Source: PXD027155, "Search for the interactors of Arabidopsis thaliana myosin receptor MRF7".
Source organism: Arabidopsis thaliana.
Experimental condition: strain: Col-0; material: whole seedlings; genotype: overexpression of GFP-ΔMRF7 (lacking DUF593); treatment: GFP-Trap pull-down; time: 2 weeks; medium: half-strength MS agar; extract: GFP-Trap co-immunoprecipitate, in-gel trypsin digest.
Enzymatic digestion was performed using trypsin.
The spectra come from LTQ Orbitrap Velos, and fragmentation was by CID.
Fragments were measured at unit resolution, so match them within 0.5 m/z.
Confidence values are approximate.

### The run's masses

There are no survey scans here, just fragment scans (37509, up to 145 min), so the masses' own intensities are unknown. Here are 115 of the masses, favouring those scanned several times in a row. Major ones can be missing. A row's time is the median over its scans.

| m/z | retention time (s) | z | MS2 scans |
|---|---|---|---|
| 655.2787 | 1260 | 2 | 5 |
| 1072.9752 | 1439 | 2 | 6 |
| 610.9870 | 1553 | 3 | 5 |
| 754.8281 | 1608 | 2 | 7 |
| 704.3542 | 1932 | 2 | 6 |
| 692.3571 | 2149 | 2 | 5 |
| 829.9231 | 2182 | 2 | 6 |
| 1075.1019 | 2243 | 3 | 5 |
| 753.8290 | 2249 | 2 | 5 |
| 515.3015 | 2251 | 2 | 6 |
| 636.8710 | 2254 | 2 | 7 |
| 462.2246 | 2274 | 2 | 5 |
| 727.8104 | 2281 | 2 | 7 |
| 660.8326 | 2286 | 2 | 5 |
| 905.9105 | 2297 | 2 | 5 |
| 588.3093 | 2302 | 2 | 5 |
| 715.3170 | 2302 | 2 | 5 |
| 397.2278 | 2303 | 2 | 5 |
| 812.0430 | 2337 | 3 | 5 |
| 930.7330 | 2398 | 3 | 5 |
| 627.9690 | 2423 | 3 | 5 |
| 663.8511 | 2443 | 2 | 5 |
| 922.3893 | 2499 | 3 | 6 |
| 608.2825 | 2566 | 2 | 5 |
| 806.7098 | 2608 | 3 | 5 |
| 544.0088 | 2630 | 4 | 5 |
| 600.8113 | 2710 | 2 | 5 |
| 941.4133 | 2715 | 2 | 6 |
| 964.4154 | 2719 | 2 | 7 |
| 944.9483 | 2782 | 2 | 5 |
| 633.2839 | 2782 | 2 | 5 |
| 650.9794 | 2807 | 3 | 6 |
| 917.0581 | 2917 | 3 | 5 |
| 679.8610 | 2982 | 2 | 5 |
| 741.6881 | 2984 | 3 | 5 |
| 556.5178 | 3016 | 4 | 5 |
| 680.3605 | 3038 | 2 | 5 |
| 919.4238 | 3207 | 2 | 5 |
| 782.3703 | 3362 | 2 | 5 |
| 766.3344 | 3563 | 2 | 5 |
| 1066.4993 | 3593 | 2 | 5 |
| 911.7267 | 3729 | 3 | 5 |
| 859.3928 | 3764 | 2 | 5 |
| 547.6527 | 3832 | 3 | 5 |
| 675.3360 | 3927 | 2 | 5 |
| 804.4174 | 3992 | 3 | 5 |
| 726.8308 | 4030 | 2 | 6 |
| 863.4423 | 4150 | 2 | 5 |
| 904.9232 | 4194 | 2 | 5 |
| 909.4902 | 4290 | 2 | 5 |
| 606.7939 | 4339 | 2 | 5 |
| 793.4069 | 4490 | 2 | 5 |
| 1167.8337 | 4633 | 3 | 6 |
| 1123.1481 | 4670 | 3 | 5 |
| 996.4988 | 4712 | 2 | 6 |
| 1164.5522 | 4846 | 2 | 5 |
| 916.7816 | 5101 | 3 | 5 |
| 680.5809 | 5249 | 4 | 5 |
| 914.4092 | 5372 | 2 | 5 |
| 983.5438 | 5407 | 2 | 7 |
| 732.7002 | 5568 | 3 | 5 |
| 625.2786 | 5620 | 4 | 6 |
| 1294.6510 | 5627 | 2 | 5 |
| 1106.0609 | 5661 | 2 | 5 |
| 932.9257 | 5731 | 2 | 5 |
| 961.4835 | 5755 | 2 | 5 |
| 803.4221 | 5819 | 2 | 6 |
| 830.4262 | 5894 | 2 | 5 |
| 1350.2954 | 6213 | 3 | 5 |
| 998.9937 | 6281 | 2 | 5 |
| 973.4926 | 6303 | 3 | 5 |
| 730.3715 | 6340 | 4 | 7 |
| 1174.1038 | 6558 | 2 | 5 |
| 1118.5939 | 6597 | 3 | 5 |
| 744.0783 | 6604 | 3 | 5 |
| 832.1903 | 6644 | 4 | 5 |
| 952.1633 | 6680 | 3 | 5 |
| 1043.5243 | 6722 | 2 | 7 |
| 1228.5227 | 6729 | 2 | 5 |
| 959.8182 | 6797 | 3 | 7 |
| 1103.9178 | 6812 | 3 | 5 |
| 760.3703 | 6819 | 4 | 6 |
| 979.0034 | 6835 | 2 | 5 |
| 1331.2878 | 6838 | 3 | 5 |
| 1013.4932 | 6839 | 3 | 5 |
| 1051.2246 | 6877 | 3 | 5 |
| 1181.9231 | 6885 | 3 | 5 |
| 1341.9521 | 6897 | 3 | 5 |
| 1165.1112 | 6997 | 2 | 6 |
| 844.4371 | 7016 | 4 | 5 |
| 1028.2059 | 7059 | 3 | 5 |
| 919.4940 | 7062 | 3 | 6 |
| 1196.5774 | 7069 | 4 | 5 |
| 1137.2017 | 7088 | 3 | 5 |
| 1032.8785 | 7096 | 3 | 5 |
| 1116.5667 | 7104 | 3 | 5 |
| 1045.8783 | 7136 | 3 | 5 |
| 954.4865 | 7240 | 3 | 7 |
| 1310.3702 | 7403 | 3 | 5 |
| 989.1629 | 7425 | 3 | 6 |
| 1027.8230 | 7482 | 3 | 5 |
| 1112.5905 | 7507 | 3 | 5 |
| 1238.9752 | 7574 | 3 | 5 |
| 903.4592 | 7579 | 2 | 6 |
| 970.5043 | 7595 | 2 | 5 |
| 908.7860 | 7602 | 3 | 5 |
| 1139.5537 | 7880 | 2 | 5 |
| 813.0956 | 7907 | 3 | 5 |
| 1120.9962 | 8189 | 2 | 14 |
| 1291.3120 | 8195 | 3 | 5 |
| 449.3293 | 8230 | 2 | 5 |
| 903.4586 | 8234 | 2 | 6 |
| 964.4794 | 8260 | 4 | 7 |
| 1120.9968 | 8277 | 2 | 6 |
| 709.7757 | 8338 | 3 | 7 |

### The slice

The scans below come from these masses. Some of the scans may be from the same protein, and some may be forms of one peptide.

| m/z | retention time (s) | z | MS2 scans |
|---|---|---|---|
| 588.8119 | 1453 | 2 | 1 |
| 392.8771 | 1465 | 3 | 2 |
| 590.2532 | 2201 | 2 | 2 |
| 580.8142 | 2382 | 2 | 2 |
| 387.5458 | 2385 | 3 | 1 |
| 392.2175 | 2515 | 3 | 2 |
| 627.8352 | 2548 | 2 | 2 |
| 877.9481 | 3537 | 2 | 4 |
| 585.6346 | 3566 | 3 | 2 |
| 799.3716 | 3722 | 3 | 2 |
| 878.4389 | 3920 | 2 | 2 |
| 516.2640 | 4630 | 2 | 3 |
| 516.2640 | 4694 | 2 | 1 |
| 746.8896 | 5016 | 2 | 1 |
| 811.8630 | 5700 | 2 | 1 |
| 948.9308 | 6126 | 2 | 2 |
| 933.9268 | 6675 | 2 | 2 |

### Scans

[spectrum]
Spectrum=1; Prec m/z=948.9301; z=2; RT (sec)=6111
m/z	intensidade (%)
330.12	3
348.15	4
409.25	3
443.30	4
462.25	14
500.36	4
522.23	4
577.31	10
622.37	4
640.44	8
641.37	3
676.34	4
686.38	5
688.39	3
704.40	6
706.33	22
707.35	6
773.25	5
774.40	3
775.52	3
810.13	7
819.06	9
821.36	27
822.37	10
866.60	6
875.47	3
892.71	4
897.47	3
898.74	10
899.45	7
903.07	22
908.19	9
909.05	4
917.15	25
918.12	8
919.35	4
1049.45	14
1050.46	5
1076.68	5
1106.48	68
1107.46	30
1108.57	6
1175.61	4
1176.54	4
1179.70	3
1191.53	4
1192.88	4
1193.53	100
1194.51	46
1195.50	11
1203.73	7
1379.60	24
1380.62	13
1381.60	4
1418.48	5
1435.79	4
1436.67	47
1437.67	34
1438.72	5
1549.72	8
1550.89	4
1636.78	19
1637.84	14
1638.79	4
Matches:
* LM[+15.9949]SLGWSGLDDEDC[+71.0371]IR, more likely than not
From: GTD-binding domain-containing protein (At2g24140, A0A1P8AZT2), if the peptide is right
What each peak is: 462.25 (y3); 577.31 (y4); 706.33 (y5); 821.36 (y6); 1049.45 (y8); 1106.48 (y9); 1193.53 (y10); 1379.60 (y11); 1436.67 (y12); 1549.72 (y13); 1636.78 (y14); 819.06 (y14²⁺); 348.15 (b3); 704.40 (b6); 1191.53 (b11); 688.39 (y5-H2O); 1175.61 (y10-H2O); 330.12 (b3-H2O); 443.30 (b4-H2O); 500.36 (b5-H2O); 686.38 (b6-H2O); 773.25 (b7-H2O); 676.34 (a6); 707.35 (y5 13C); 822.37 (y6 13C); 1050.46 (y8 13C); 1107.46 (y9 13C); 1194.51 (y10 13C); 1380.62 (y11 13C); 1437.67 (y12 13C); 1550.89 (y13 13C); 1637.84 (y14 13C)

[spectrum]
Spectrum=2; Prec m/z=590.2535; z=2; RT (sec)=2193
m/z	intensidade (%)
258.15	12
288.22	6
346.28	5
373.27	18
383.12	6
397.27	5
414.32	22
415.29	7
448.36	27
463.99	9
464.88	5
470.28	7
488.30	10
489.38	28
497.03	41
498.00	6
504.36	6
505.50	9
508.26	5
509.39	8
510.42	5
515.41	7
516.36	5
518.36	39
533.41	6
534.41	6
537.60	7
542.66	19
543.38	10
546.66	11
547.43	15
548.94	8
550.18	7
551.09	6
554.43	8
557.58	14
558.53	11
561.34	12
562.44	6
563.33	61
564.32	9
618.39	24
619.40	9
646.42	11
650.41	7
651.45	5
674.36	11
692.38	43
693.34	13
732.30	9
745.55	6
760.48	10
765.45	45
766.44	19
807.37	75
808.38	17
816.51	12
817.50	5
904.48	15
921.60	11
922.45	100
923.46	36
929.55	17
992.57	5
Matches:
* SGLDDEDC[+57.0215]IR, almost certain
From: GTD-binding domain-containing protein (At2g24140, A0A1P8AZT2)
What each peak is: 288.22 (y2); 448.36 (y3); 563.33 (y4); 692.38 (y5); 807.37 (y6); 922.45 (y7); 518.36 (y8²⁺); 258.15 (b3); 373.27 (b4); 488.30 (b5); 732.30 (b7); 674.36 (y5-H2O); 470.28 (b5-H2O); 564.32 (y4 13C); 693.34 (y5 13C); 808.38 (y6 13C); 923.46 (y7 13C)

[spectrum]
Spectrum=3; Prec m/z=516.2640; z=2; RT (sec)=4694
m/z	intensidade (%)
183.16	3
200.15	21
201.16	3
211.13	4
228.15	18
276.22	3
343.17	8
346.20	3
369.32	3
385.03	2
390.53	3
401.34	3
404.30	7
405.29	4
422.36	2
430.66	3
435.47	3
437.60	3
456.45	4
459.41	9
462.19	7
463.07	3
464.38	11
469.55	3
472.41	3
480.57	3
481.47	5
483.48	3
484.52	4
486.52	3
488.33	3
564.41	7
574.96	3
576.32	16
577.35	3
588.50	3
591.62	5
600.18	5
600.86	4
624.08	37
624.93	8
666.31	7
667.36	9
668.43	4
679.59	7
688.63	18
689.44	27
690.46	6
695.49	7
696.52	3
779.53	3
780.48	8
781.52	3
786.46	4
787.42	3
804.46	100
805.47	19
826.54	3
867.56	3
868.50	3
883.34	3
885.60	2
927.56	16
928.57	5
Matches:
* NLDLNWEK, almost certain
From: GTD-binding domain-containing protein (At2g24140, A0A1P8AZT2)
What each peak is: 276.22 (y2); 462.19 (y3); 576.32 (y4); 689.44 (y5); 804.46 (y6); 459.41 (y7²⁺); 228.15 (b2); 343.17 (b3); 786.46 (y6-H2O); 211.13 (b2-NH3); 200.15 (a2); 463.07 (y3 13C); 577.35 (y4 13C); 690.46 (y5 13C); 805.47 (y6 13C)

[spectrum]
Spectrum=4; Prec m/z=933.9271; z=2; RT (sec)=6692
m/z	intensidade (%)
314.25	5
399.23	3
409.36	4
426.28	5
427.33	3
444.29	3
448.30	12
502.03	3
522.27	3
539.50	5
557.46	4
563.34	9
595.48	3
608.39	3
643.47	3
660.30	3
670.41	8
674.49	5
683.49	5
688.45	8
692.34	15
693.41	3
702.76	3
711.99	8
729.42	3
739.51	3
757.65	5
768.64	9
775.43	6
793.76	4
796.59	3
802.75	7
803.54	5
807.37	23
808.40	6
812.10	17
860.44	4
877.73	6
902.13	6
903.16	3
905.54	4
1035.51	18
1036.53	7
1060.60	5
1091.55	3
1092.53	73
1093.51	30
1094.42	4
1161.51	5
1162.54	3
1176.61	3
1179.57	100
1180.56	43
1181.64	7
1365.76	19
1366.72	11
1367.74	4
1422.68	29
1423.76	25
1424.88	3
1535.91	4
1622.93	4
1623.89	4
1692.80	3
Compared with scan 2, the neutral mass is about 687.35 Da heavier. Shared peaks include scan 2's y3, y4, y5 and y6. Shifted by that mass: scan 2's b4 to 1060.60 (b10 here).
Matches:
* LMSLGWSGLDDEDC[+57.0215]IR, almost certain
From: GTD-binding domain-containing protein (At2g24140, A0A1P8AZT2)
What each peak is: 448.30 (y3); 563.34 (y4); 692.34 (y5); 807.37 (y6); 1035.51 (y8); 1092.53 (y9); 1179.57 (y10); 1365.76 (y11); 683.49 (y11²⁺); 1422.68 (y12); 711.99 (y12²⁺); 768.64 (y13²⁺); 812.10 (y14²⁺); 688.45 (b6); 775.43 (b7); 1060.60 (b10); 1692.80 (b15); 1161.51 (y10-H2O); 314.25 (b3-H2O); 670.41 (b6-H2O); 693.41 (y5 13C); 808.40 (y6 13C); 1036.53 (y8 13C); 1093.51 (y9 13C); 1180.56 (y10 13C); 1366.72 (y11 13C); 1423.76 (y12 13C)

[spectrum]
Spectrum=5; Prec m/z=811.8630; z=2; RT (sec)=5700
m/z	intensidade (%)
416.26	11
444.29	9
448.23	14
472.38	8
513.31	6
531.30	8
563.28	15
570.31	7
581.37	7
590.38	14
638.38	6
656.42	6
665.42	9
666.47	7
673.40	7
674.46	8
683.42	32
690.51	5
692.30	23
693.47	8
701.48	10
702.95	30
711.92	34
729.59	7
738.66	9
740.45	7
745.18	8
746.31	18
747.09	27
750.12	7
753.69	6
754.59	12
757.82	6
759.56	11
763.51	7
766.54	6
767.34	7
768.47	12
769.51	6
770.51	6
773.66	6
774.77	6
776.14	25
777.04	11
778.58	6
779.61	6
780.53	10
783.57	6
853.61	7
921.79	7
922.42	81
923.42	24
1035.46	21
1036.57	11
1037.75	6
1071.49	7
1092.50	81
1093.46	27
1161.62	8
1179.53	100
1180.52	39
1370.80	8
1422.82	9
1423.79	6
Relative to scan 4, this peptide measures about 244.13 Da lighter. Shared peaks include scan 4's y3, y4, y5, y8, y9, y10, y12²⁺ and y13²⁺. Moved by the same mass: scan 4's b6 to 444.29 (b4 here), b7 to 531.30 (b5 here).
Matches:
* SLGWSGLDDEDC[+57.0215]IR, almost certain
From: GTD-binding domain-containing protein (At2g24140, A0A1P8AZT2)
What each peak is: 448.23 (y3); 563.28 (y4); 692.30 (y5); 922.42 (y7); 1035.46 (y8); 1092.50 (y9); 1179.53 (y10); 590.38 (y10²⁺); 711.92 (y12²⁺); 768.47 (y13²⁺); 444.29 (b4); 531.30 (b5); 701.48 (b7); 702.95 (y12-H2O²⁺); 759.56 (y13-H2O²⁺); 513.31 (b5-H2O); 570.31 (b6-H2O); 416.26 (a4); 673.40 (a7); 674.46 (y11-H2O²⁺ or y5-H2O); 683.42 (y11²⁺ or b7-H2O); 693.47 (y5 13C); 923.42 (y7 13C); 1036.57 (y8 13C); 1093.46 (y9 13C); 1180.52 (y10 13C)

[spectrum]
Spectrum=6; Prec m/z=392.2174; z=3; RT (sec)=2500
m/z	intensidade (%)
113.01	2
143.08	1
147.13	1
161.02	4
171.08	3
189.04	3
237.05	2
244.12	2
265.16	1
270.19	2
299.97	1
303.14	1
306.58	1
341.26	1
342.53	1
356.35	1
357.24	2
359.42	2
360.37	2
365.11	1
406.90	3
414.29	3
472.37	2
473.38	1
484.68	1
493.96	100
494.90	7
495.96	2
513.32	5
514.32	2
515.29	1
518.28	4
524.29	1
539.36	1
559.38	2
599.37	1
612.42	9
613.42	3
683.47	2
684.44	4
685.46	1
Matches:
* GMC[+71.0371]KPDLLVK, highly likely
From: GTD-binding domain-containing protein (At2g24140, A0A1P8AZT2)
What each peak is: 684.44 (y6); 406.90 (y7²⁺); 493.96 (y8²⁺); 189.04 (b2); 171.08 (b2-H2O); 161.02 (a2); 685.46 (y6 13C)

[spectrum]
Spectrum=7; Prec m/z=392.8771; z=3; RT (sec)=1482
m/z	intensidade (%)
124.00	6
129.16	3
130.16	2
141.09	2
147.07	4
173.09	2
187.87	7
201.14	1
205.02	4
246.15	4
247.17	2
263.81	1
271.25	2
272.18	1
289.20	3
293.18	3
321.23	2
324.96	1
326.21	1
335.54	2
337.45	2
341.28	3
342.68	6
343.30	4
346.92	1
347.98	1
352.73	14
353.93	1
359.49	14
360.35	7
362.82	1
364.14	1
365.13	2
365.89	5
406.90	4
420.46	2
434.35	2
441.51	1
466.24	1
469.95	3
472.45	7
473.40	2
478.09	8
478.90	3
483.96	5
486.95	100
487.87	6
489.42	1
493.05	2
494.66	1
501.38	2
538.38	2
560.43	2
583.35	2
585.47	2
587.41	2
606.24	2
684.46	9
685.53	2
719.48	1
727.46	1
Matches:
* GM[+15.9949]C[+57.0215]KPDLLVK, almost certain
From: GTD-binding domain-containing protein (At2g24140, A0A1P8AZT2)
What each peak is: 147.07 (y1); 246.15 (y2); 359.49 (y3); 472.45 (y4); 684.46 (y6); 342.68 (y6²⁺); 406.90 (y7²⁺); 486.95 (y8²⁺); 205.02 (b2); 341.28 (y3-H2O); 473.40 (y4 13C); 685.53 (y6 13C)

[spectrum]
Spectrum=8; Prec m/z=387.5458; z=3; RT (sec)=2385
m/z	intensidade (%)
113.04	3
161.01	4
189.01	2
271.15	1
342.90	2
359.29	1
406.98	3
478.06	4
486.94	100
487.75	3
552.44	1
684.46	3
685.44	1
Against scan 6, the neutral mass is about 14.01 Da lighter. Recurring here: that scan's b2, y6 and y7²⁺. Moved by the same mass, divided by the ion's charge: scan 6's y8²⁺ to 486.94.
Matches:
* GMC[+57.0215]KPDLLVK, almost certain
From: GTD-binding domain-containing protein (At2g24140, A0A1P8AZT2)
What each peak is: 359.29 (y3); 684.46 (y6); 406.98 (y7²⁺); 486.94 (y8²⁺); 189.01 (b2); 478.06 (y8-H2O²⁺); 161.01 (a2); 685.44 (y6 13C)

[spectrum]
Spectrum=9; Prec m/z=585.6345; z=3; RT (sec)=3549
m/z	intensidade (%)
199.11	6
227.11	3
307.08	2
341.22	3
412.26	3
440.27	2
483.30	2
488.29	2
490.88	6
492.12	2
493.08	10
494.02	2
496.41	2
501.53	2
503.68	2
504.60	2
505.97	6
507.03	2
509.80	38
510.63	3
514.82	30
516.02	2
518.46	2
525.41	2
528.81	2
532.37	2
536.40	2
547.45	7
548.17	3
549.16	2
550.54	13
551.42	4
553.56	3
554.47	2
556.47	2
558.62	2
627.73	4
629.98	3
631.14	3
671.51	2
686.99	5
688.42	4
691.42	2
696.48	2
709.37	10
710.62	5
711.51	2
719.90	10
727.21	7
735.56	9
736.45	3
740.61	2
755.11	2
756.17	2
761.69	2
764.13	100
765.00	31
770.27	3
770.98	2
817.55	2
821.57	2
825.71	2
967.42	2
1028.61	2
Matches:
* SQTPSPEPNETVLVEK, almost certain
From: GTD-binding domain-containing protein (At2g24140, A0A1P8AZT2)
What each peak is: 488.29 (y4); 688.42 (y6); 817.55 (y7); 1028.61 (y9); 514.82 (y9²⁺); 719.90 (y13²⁺); 727.21 (b7); 740.61 (b14²⁺); 199.11 (b2-NH3); 709.37 (b7-H2O)

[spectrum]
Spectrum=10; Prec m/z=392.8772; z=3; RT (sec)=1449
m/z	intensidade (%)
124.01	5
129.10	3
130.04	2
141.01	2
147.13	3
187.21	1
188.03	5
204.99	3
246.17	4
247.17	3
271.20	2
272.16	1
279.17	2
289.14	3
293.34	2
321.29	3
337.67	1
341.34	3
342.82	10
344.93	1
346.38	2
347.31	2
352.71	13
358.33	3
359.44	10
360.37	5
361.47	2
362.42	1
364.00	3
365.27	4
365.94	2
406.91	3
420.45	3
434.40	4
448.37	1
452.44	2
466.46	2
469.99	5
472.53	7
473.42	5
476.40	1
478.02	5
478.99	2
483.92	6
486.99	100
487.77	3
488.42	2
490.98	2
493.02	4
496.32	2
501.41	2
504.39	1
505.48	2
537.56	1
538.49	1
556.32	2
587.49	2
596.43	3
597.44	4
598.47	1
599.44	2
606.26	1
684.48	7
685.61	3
The same precursor as scan 7. Shared peaks include scan 7's y1, y2, y3, y4, y6, y6²⁺, y7²⁺ and y8²⁺.
Matches:
* GM[+15.9949]C[+57.0215]KPDLLVK, almost certain
From: GTD-binding domain-containing protein (At2g24140, A0A1P8AZT2)
What each peak is: 147.13 (y1); 246.17 (y2); 359.44 (y3); 472.53 (y4); 684.48 (y6); 342.82 (y6²⁺); 406.91 (y7²⁺); 486.99 (y8²⁺); 204.99 (b2); 365.27 (b3); 352.71 (b6²⁺); 341.34 (y3-H2O); 685.61 (y6 13C)

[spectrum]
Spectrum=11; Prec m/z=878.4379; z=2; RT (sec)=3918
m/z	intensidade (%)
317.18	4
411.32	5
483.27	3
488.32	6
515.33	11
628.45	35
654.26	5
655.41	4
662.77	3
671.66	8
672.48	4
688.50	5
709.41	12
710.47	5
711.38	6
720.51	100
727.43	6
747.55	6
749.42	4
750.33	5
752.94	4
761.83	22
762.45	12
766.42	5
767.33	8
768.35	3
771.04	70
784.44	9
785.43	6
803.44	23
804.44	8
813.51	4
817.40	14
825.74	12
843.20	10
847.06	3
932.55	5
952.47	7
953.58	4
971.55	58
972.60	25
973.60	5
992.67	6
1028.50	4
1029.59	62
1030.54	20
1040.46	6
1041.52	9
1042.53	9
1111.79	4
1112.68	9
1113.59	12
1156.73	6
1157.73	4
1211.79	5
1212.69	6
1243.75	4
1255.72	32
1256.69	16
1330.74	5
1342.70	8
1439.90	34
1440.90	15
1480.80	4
Compared with scan 9, this peptide measures about 0.98 Da heavier. Recurring here: that scan's b7, y4, y6 and y7.
Matches:
* SQTPSPEPN[+0.9840]ETVLVEK, almost certain
From: GTD-binding domain-containing protein (At2g24140, A0A1P8AZT2)
What each peak is: 488.32 (y4); 688.50 (y6); 817.40 (y7); 932.55 (y8); 1029.59 (y9); 515.33 (y9²⁺); 1255.72 (y11); 628.45 (y11²⁺); 1342.70 (y12); 1439.90 (y13); 720.51 (y13²⁺); 771.04 (y14²⁺); 317.18 (b3); 727.43 (b7); 1480.80 (b14); 483.27 (b5-H2O); 709.41 (b7-H2O); 1040.46 (a10); 1030.54 (y9 13C); 1256.69 (y11 13C); 1440.90 (y13 13C)

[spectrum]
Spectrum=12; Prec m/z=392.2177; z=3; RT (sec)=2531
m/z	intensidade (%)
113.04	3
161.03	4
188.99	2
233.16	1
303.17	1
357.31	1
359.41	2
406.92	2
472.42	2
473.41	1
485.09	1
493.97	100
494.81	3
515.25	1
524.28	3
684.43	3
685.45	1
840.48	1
The same precursor as scan 6. Shared peaks include scan 6's b2, y6, y7²⁺ and y8²⁺.
Matches:
* GMC[+71.0371]KPDLLVK, highly likely
From: GTD-binding domain-containing protein (At2g24140, A0A1P8AZT2)
What each peak is: 359.41 (y3); 472.42 (y4); 684.43 (y6); 406.92 (y7²⁺); 493.97 (y8²⁺); 188.99 (b2); 161.03 (a2); 685.45 (y6 13C)

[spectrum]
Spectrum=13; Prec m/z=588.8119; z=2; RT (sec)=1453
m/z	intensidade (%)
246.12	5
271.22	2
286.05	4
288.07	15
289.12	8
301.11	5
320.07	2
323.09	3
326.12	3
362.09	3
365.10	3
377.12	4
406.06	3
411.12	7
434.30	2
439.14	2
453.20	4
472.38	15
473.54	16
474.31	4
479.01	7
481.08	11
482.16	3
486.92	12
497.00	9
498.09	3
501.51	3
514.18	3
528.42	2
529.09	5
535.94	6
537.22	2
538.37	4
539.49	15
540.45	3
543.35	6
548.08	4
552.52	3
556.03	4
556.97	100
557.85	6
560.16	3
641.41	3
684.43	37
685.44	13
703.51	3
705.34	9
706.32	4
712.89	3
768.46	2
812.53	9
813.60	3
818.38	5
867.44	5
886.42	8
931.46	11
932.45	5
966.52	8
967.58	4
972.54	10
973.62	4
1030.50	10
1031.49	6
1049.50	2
Same neutral mass as scan 7, in a different charge state and at about the same time. The peaks in common include that scan's y2, y4, y6 and y8²⁺.
Matches:
* GM[+15.9949]C[+57.0215]KPDLLVK, almost certain
From: GTD-binding domain-containing protein (At2g24140, A0A1P8AZT2)
What each peak is: 246.12 (y2); 472.38 (y4); 684.43 (y6); 812.53 (y7); 972.54 (y8); 486.92 (y8²⁺); 365.10 (b3); 705.34 (b6); 818.38 (b7); 931.46 (b8); 1030.50 (b9); 685.44 (y6 13C); 706.32 (b6 13C); 813.60 (y7 13C); 932.45 (b8 13C); 973.62 (y8 13C); 1031.49 (b9 13C)

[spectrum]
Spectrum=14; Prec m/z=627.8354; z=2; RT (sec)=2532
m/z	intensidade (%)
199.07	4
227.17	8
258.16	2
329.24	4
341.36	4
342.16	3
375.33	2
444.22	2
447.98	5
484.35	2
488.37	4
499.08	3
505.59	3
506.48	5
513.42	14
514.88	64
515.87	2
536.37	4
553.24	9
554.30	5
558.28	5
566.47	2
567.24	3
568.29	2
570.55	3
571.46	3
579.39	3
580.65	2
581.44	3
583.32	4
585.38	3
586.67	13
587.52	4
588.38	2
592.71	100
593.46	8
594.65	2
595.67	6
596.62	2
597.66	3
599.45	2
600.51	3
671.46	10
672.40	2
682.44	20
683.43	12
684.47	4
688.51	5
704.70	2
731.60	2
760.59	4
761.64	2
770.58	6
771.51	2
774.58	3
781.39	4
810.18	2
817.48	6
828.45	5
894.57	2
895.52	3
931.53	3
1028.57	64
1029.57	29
Relative to scan 9, this peptide measures about 500.23 Da lighter. Recurring here: that scan's y4, y6, y7, y9 and y9²⁺. Shifted by that mass: that scan's b7 to 227.17 (b2 here).
Matches:
* PEPNETVLVEK, almost certain
From: GTD-binding domain-containing protein (At2g24140, A0A1P8AZT2)
What each peak is: 375.33 (y3); 488.37 (y4); 688.51 (y6); 817.48 (y7); 931.53 (y8); 1028.57 (y9); 514.88 (y9²⁺); 227.17 (b2); 567.24 (b5); 258.16 (y2-H2O); 671.46 (y6-NH3); 199.07 (a2); 672.40 (y6-NH3 13C); 1029.57 (y9 13C)

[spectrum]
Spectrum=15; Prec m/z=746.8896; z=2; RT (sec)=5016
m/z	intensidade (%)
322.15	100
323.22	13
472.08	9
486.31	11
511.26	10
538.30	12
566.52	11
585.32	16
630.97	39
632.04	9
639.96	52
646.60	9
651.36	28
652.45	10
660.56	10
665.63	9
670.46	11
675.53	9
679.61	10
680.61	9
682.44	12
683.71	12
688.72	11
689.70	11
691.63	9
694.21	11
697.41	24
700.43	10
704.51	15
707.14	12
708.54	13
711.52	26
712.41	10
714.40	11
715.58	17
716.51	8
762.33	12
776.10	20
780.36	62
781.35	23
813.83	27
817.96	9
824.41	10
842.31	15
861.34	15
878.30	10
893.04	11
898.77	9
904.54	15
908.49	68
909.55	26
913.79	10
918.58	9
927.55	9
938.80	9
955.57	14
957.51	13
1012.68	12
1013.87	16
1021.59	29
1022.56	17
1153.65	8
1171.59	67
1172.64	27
Matches:
* VDEQLKELTDFR, almost certain
From: GTD-binding domain-containing protein (At2g24140, A0A1P8AZT2)
What each peak is: 322.15 (y2); 538.30 (y4); 651.36 (y5); 780.36 (y6); 908.49 (y7); 1021.59 (y8); 511.26 (y8²⁺); 639.96 (y10²⁺); 697.41 (y11²⁺); 472.08 (b4); 585.32 (b5); 955.57 (b8); 1171.59 (b10); 630.97 (y10-H2O²⁺); 824.41 (b7-H2O); 1153.65 (b10-H2O); 652.45 (y5 13C); 781.35 (y6 13C); 909.55 (y7 13C); 1022.56 (y8 13C); 1172.64 (b10 13C)

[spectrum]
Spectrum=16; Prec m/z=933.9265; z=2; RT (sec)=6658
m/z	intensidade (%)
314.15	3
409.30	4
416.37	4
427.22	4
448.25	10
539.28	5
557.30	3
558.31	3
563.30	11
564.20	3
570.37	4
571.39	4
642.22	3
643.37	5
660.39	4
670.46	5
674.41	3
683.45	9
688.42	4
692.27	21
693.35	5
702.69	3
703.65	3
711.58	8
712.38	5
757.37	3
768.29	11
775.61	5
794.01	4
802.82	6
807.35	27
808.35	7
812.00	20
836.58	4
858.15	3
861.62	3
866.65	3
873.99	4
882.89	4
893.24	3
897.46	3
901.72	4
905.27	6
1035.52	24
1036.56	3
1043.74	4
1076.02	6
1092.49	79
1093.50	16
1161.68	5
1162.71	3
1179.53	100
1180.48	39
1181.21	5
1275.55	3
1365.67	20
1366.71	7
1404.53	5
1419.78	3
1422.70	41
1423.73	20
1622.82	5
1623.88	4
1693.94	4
Same precursor as scan 4. Shared peaks include scan 4's y8, y9, y10, y11, y11²⁺, y12, y13²⁺ and y14²⁺.
Matches:
* LMSLGWSGLDDEDC[+57.0215]IR, almost certain
From: GTD-binding domain-containing protein (At2g24140, A0A1P8AZT2)
What each peak is: 448.25 (y3); 563.30 (y4); 692.27 (y5); 807.35 (y6); 1035.52 (y8); 1092.49 (y9); 1179.53 (y10); 1365.67 (y11); 683.45 (y11²⁺); 1422.70 (y12); 768.29 (y13²⁺); 1622.82 (y14); 812.00 (y14²⁺); 688.42 (b6); 1419.78 (b13); 905.27 (y7-NH3); 1404.53 (y12-H2O); 314.15 (b3-H2O); 427.22 (b4-H2O); 670.46 (b6-H2O); 757.37 (b7-H2O); 660.39 (a6); 564.20 (y4 13C); 693.35 (y5 13C); 808.35 (y6 13C); 1036.56 (y8 13C); 1093.50 (y9 13C); 1180.48 (y10 13C); 1366.71 (y11 13C); 1423.73 (y12 13C); 1623.88 (y14 13C)

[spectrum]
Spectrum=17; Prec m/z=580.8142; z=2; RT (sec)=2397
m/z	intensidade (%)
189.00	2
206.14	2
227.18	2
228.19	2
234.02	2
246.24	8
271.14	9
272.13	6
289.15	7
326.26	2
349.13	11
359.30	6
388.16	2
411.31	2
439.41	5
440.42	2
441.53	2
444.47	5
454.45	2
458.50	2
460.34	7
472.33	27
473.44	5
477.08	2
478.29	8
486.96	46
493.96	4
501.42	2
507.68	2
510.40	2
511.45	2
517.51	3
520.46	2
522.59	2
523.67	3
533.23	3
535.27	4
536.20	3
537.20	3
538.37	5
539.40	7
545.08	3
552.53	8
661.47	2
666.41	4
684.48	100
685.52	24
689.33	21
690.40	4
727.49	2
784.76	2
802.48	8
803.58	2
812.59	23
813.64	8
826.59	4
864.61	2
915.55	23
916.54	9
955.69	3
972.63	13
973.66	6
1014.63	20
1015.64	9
Same neutral mass as scan 8, at another charge and at about the same time. Shared peaks include scan 8's y3, y6 and y8²⁺.
Matches:
* GMC[+57.0215]KPDLLVK, almost certain
From: GTD-binding domain-containing protein (At2g24140, A0A1P8AZT2)
What each peak is: 246.24 (y2); 359.30 (y3); 472.33 (y4); 684.48 (y6); 812.59 (y7); 972.63 (y8); 486.96 (y8²⁺); 349.13 (b3); 689.33 (b6); 802.48 (b7); 915.55 (b8); 1014.63 (b9); 454.45 (y4-H2O); 666.41 (y6-H2O); 460.34 (b4-NH3); 473.44 (y4 13C); 685.52 (y6 13C); 690.40 (b6 13C); 803.58 (b7 13C); 813.64 (y7 13C); 916.54 (b8 13C); 973.66 (y8 13C); 1015.64 (b9 13C)

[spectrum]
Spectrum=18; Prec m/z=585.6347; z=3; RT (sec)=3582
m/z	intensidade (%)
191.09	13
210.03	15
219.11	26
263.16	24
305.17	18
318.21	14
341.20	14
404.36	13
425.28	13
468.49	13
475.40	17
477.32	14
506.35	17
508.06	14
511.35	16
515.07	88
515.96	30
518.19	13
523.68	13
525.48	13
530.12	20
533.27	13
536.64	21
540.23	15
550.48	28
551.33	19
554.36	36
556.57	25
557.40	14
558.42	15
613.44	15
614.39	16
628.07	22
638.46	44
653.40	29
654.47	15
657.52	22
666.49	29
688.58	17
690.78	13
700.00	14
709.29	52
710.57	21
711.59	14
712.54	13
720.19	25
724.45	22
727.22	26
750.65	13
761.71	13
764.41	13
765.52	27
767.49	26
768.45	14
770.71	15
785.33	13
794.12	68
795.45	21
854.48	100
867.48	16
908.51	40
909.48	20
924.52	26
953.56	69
Same precursor as scan 9. Recurring here: that scan's b7, y6, y9²⁺ and y13²⁺.
Matches:
* SQTPSPEPNETVLVEK, highly likely
From: GTD-binding domain-containing protein (At2g24140, A0A1P8AZT2)
What each peak is: 688.58 (y6); 515.07 (y9²⁺); 628.07 (y11²⁺); 720.19 (y13²⁺); 770.71 (y14²⁺); 727.22 (b7); 690.78 (b13²⁺); 709.29 (b7-H2O)

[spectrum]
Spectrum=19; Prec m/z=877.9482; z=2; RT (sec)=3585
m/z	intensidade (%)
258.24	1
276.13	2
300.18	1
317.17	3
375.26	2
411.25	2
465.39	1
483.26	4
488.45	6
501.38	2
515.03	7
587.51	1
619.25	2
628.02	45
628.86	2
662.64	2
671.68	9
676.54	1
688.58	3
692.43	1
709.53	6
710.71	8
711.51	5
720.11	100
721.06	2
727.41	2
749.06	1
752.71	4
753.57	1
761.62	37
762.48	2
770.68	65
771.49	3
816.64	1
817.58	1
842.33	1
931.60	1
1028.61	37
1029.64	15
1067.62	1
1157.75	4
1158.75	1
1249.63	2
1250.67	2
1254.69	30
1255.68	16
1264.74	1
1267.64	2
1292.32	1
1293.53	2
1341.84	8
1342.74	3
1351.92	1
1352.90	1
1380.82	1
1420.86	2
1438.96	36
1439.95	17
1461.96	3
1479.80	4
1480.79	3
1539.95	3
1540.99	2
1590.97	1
Same neutral mass as scan 9, in a different charge state. Recurring here: scan 9's b7, y4, y6, y9, y9²⁺ and y13²⁺.
Matches:
* SQTPSPEPNETVLVEK, almost certain
From: GTD-binding domain-containing protein (At2g24140, A0A1P8AZT2)
What each peak is: 276.13 (y2); 488.45 (y4); 688.58 (y6); 1028.61 (y9); 515.03 (y9²⁺); 1157.75 (y10); 1254.69 (y11); 628.02 (y11²⁺); 1341.84 (y12); 671.68 (y12²⁺); 1438.96 (y13); 720.11 (y13²⁺); 1539.95 (y14); 770.68 (y14²⁺); 317.17 (b3); 727.41 (b7); 1479.80 (b14); 662.64 (y12-H2O²⁺); 761.62 (y14-H2O²⁺); 483.26 (b5-H2O); 709.53 (b7-H2O); 1461.96 (b14-H2O); 710.71 (b7-NH3 or y13-H2O²⁺); 1029.64 (y9 13C); 1158.75 (y10 13C); 1255.68 (y11 13C); 1342.74 (y12 13C); 1439.95 (y13 13C); 1480.79 (b14 13C); 1540.99 (y14 13C)

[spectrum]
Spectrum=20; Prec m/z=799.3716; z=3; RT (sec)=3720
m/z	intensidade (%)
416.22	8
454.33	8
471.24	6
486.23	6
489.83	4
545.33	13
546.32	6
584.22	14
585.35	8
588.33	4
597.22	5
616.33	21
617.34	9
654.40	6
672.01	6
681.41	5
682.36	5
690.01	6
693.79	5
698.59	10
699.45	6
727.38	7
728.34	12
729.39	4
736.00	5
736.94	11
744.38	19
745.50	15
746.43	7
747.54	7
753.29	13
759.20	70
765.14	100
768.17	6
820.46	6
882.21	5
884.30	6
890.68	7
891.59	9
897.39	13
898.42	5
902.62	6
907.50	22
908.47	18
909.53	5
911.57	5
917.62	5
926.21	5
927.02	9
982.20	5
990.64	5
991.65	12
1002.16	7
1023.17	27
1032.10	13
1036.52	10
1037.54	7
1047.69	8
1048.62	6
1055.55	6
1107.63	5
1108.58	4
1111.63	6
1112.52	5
Matches:
* RDQALGSC[+57.0215]SAND[+14.0157]AEYQAELQR, more likely than not
* RDQALGSC[+57.0215]SANDAE[+14.0157]YQAELQR, less likely
* R[+14.0157]DQALGSC[+57.0215]SANDAEYQAELQR, less likely
The doubt is over which residue is modified.
From: GTD-binding domain-containing protein (At2g24140, A0A1P8AZT2), if the peptide is right
What each peak is under the best match: 416.22 (y3); 545.33 (y4); 616.33 (y5); 744.38 (y6); 907.50 (y7); 1036.52 (y8); 1107.63 (y9); 471.24 (b4); 584.22 (b5); 728.34 (b7); 1047.69 (b19²⁺); 727.38 (y6-NH3); 546.32 (y4 13C); 617.34 (y5 13C); 729.39 (b7 13C); 1037.54 (y8 13C); 1108.58 (y9 13C)

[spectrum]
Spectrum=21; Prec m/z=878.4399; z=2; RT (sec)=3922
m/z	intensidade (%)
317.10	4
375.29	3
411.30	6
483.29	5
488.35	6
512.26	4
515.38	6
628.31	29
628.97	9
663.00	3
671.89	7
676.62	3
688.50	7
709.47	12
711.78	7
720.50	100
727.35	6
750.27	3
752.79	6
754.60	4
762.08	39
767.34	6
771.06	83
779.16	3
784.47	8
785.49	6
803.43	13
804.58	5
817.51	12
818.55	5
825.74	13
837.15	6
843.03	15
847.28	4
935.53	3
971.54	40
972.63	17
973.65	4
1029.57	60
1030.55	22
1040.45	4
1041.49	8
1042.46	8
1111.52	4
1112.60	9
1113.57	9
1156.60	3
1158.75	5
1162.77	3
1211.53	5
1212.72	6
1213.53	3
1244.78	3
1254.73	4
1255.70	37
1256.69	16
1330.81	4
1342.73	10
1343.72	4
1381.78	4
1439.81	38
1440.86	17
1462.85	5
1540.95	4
The same precursor as scan 11 and at about the same time. Recurring here: scan 11's y9, y9²⁺, y11, y11²⁺, y12, y13, y13²⁺ and y14²⁺.
Matches:
* SQTPSPEPN[+0.9840]ETVLVEK, highly likely
From: GTD-binding domain-containing protein (At2g24140, A0A1P8AZT2)
What each peak is: 375.29 (y3); 488.35 (y4); 688.50 (y6); 817.51 (y7); 1029.57 (y9); 515.38 (y9²⁺); 1158.75 (y10); 1255.70 (y11); 628.31 (y11²⁺); 1342.73 (y12); 671.89 (y12²⁺); 1439.81 (y13); 720.50 (y13²⁺); 1540.95 (y14); 771.06 (y14²⁺); 317.10 (b3); 727.35 (b7); 1381.78 (b13); 762.08 (y14-H2O²⁺); 483.29 (b5-H2O); 709.47 (b7-H2O); 1462.85 (b14-H2O); 818.55 (y7 13C); 1030.55 (y9 13C); 1256.69 (y11 13C); 1343.72 (y12 13C); 1440.86 (y13 13C)

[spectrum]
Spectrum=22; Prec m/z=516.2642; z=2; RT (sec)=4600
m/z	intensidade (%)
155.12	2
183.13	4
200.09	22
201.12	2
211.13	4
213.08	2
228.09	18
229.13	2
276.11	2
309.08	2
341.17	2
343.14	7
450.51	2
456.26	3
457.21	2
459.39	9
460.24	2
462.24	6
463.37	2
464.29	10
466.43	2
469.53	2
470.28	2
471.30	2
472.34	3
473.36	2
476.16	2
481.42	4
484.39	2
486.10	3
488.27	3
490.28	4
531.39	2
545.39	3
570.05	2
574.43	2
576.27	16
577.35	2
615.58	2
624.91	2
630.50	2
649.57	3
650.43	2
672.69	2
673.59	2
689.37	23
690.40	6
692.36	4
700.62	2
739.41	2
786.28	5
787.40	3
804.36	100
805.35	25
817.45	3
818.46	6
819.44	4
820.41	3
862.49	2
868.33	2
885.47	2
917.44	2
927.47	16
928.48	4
Same precursor as scan 3, but 2 min earlier. The peaks in common include scan 3's b2, b3, y2, y3, y4, y5, y6 and y7²⁺.
Matches:
* NLDLNWEK, almost certain
From: GTD-binding domain-containing protein (At2g24140, A0A1P8AZT2)
What each peak is: 276.11 (y2); 462.24 (y3); 576.27 (y4); 689.37 (y5); 804.36 (y6); 459.39 (y7²⁺); 228.09 (b2); 343.14 (b3); 456.26 (b4); 786.28 (y6-H2O); 211.13 (b2-NH3); 868.33 (b7-NH3); 200.09 (a2); 463.37 (y3 13C); 577.35 (y4 13C); 690.40 (y5 13C); 805.35 (y6 13C)

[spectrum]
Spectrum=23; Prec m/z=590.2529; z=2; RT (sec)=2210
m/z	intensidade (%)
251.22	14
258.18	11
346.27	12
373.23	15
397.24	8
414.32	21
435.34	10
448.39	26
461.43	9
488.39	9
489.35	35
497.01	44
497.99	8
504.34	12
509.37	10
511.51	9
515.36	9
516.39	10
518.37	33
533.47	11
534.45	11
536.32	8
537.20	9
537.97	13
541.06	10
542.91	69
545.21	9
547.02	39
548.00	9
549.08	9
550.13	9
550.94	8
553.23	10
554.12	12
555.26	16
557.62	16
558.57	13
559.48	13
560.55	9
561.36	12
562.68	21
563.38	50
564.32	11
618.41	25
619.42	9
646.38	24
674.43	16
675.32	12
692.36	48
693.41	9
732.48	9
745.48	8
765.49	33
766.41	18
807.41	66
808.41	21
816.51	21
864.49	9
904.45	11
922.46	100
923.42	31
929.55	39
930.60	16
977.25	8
The same precursor as scan 2 and at about the same time. The peaks in common include scan 2's b5, b7, y3, y4, y5, y6, y7 and y8²⁺.
Matches:
* SGLDDEDC[+57.0215]IR, almost certain
From: GTD-binding domain-containing protein (At2g24140, A0A1P8AZT2)
What each peak is: 448.39 (y3); 563.38 (y4); 692.36 (y5); 807.41 (y6); 922.46 (y7); 518.37 (y8²⁺); 547.02 (y9²⁺); 258.18 (b3); 373.23 (b4); 488.39 (b5); 732.48 (b7); 904.45 (y7-H2O); 564.32 (y4 13C); 693.41 (y5 13C); 808.41 (y6 13C); 923.42 (y7 13C)

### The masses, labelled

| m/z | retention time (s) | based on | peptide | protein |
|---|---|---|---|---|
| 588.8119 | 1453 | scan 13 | GM[+15.9949]C[+57.0215]KPDLLVK | GTD-binding domain-containing protein (A0A1P8AZT2) |
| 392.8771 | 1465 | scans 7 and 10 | GM[+15.9949]C[+57.0215]KPDLLVK | GTD-binding domain-containing protein (A0A1P8AZT2) |
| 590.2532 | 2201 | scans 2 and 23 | SGLDDEDC[+57.0215]IR | GTD-binding domain-containing protein (A0A1P8AZT2) |
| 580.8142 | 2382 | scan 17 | GMC[+57.0215]KPDLLVK | GTD-binding domain-containing protein (A0A1P8AZT2) |
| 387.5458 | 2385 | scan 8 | GMC[+57.0215]KPDLLVK | GTD-binding domain-containing protein (A0A1P8AZT2) |
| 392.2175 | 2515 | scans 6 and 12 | GMC[+71.0371]KPDLLVK | GTD-binding domain-containing protein (A0A1P8AZT2) |
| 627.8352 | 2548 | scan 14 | PEPNETVLVEK | GTD-binding domain-containing protein (A0A1P8AZT2) |
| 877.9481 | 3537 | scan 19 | SQTPSPEPNETVLVEK | GTD-binding domain-containing protein (A0A1P8AZT2) |
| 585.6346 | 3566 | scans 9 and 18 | SQTPSPEPNETVLVEK | GTD-binding domain-containing protein (A0A1P8AZT2) |
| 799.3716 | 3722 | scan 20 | RDQALGSC[+57.0215]SAND[+14.0157]AEYQAELQR (uncertain) | GTD-binding domain-containing protein (A0A1P8AZT2), if the peptide is right |
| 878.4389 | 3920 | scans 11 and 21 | SQTPSPEPN[+0.9840]ETVLVEK | GTD-binding domain-containing protein (A0A1P8AZT2) |
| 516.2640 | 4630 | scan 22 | NLDLNWEK | GTD-binding domain-containing protein (A0A1P8AZT2) |
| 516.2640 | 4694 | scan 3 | NLDLNWEK | GTD-binding domain-containing protein (A0A1P8AZT2) |
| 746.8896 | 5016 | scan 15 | VDEQLKELTDFR | GTD-binding domain-containing protein (A0A1P8AZT2) |
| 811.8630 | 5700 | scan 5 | SLGWSGLDDEDC[+57.0215]IR | GTD-binding domain-containing protein (A0A1P8AZT2) |
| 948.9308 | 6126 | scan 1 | LM[+15.9949]SLGWSGLDDEDC[+71.0371]IR (uncertain) | GTD-binding domain-containing protein (A0A1P8AZT2), if the peptide is right |
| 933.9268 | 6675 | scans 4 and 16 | LMSLGWSGLDDEDC[+57.0215]IR | GTD-binding domain-containing protein (A0A1P8AZT2) |

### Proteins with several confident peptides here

- Scans 2, 3, 4, 5, 6, 7, 8, 9, 10, 11, 12, 13, 14, 15, 16, 17, 18, 19, 21, 22 and 23: 8 peptides of GTD-binding domain-containing protein (At2g24140, A0A1P8AZT2). These scans cover residues 115-130, 135-150, 166-173, 177-188 and 214-223 of its 324 residues. Scans 1 and 20 may belong here too.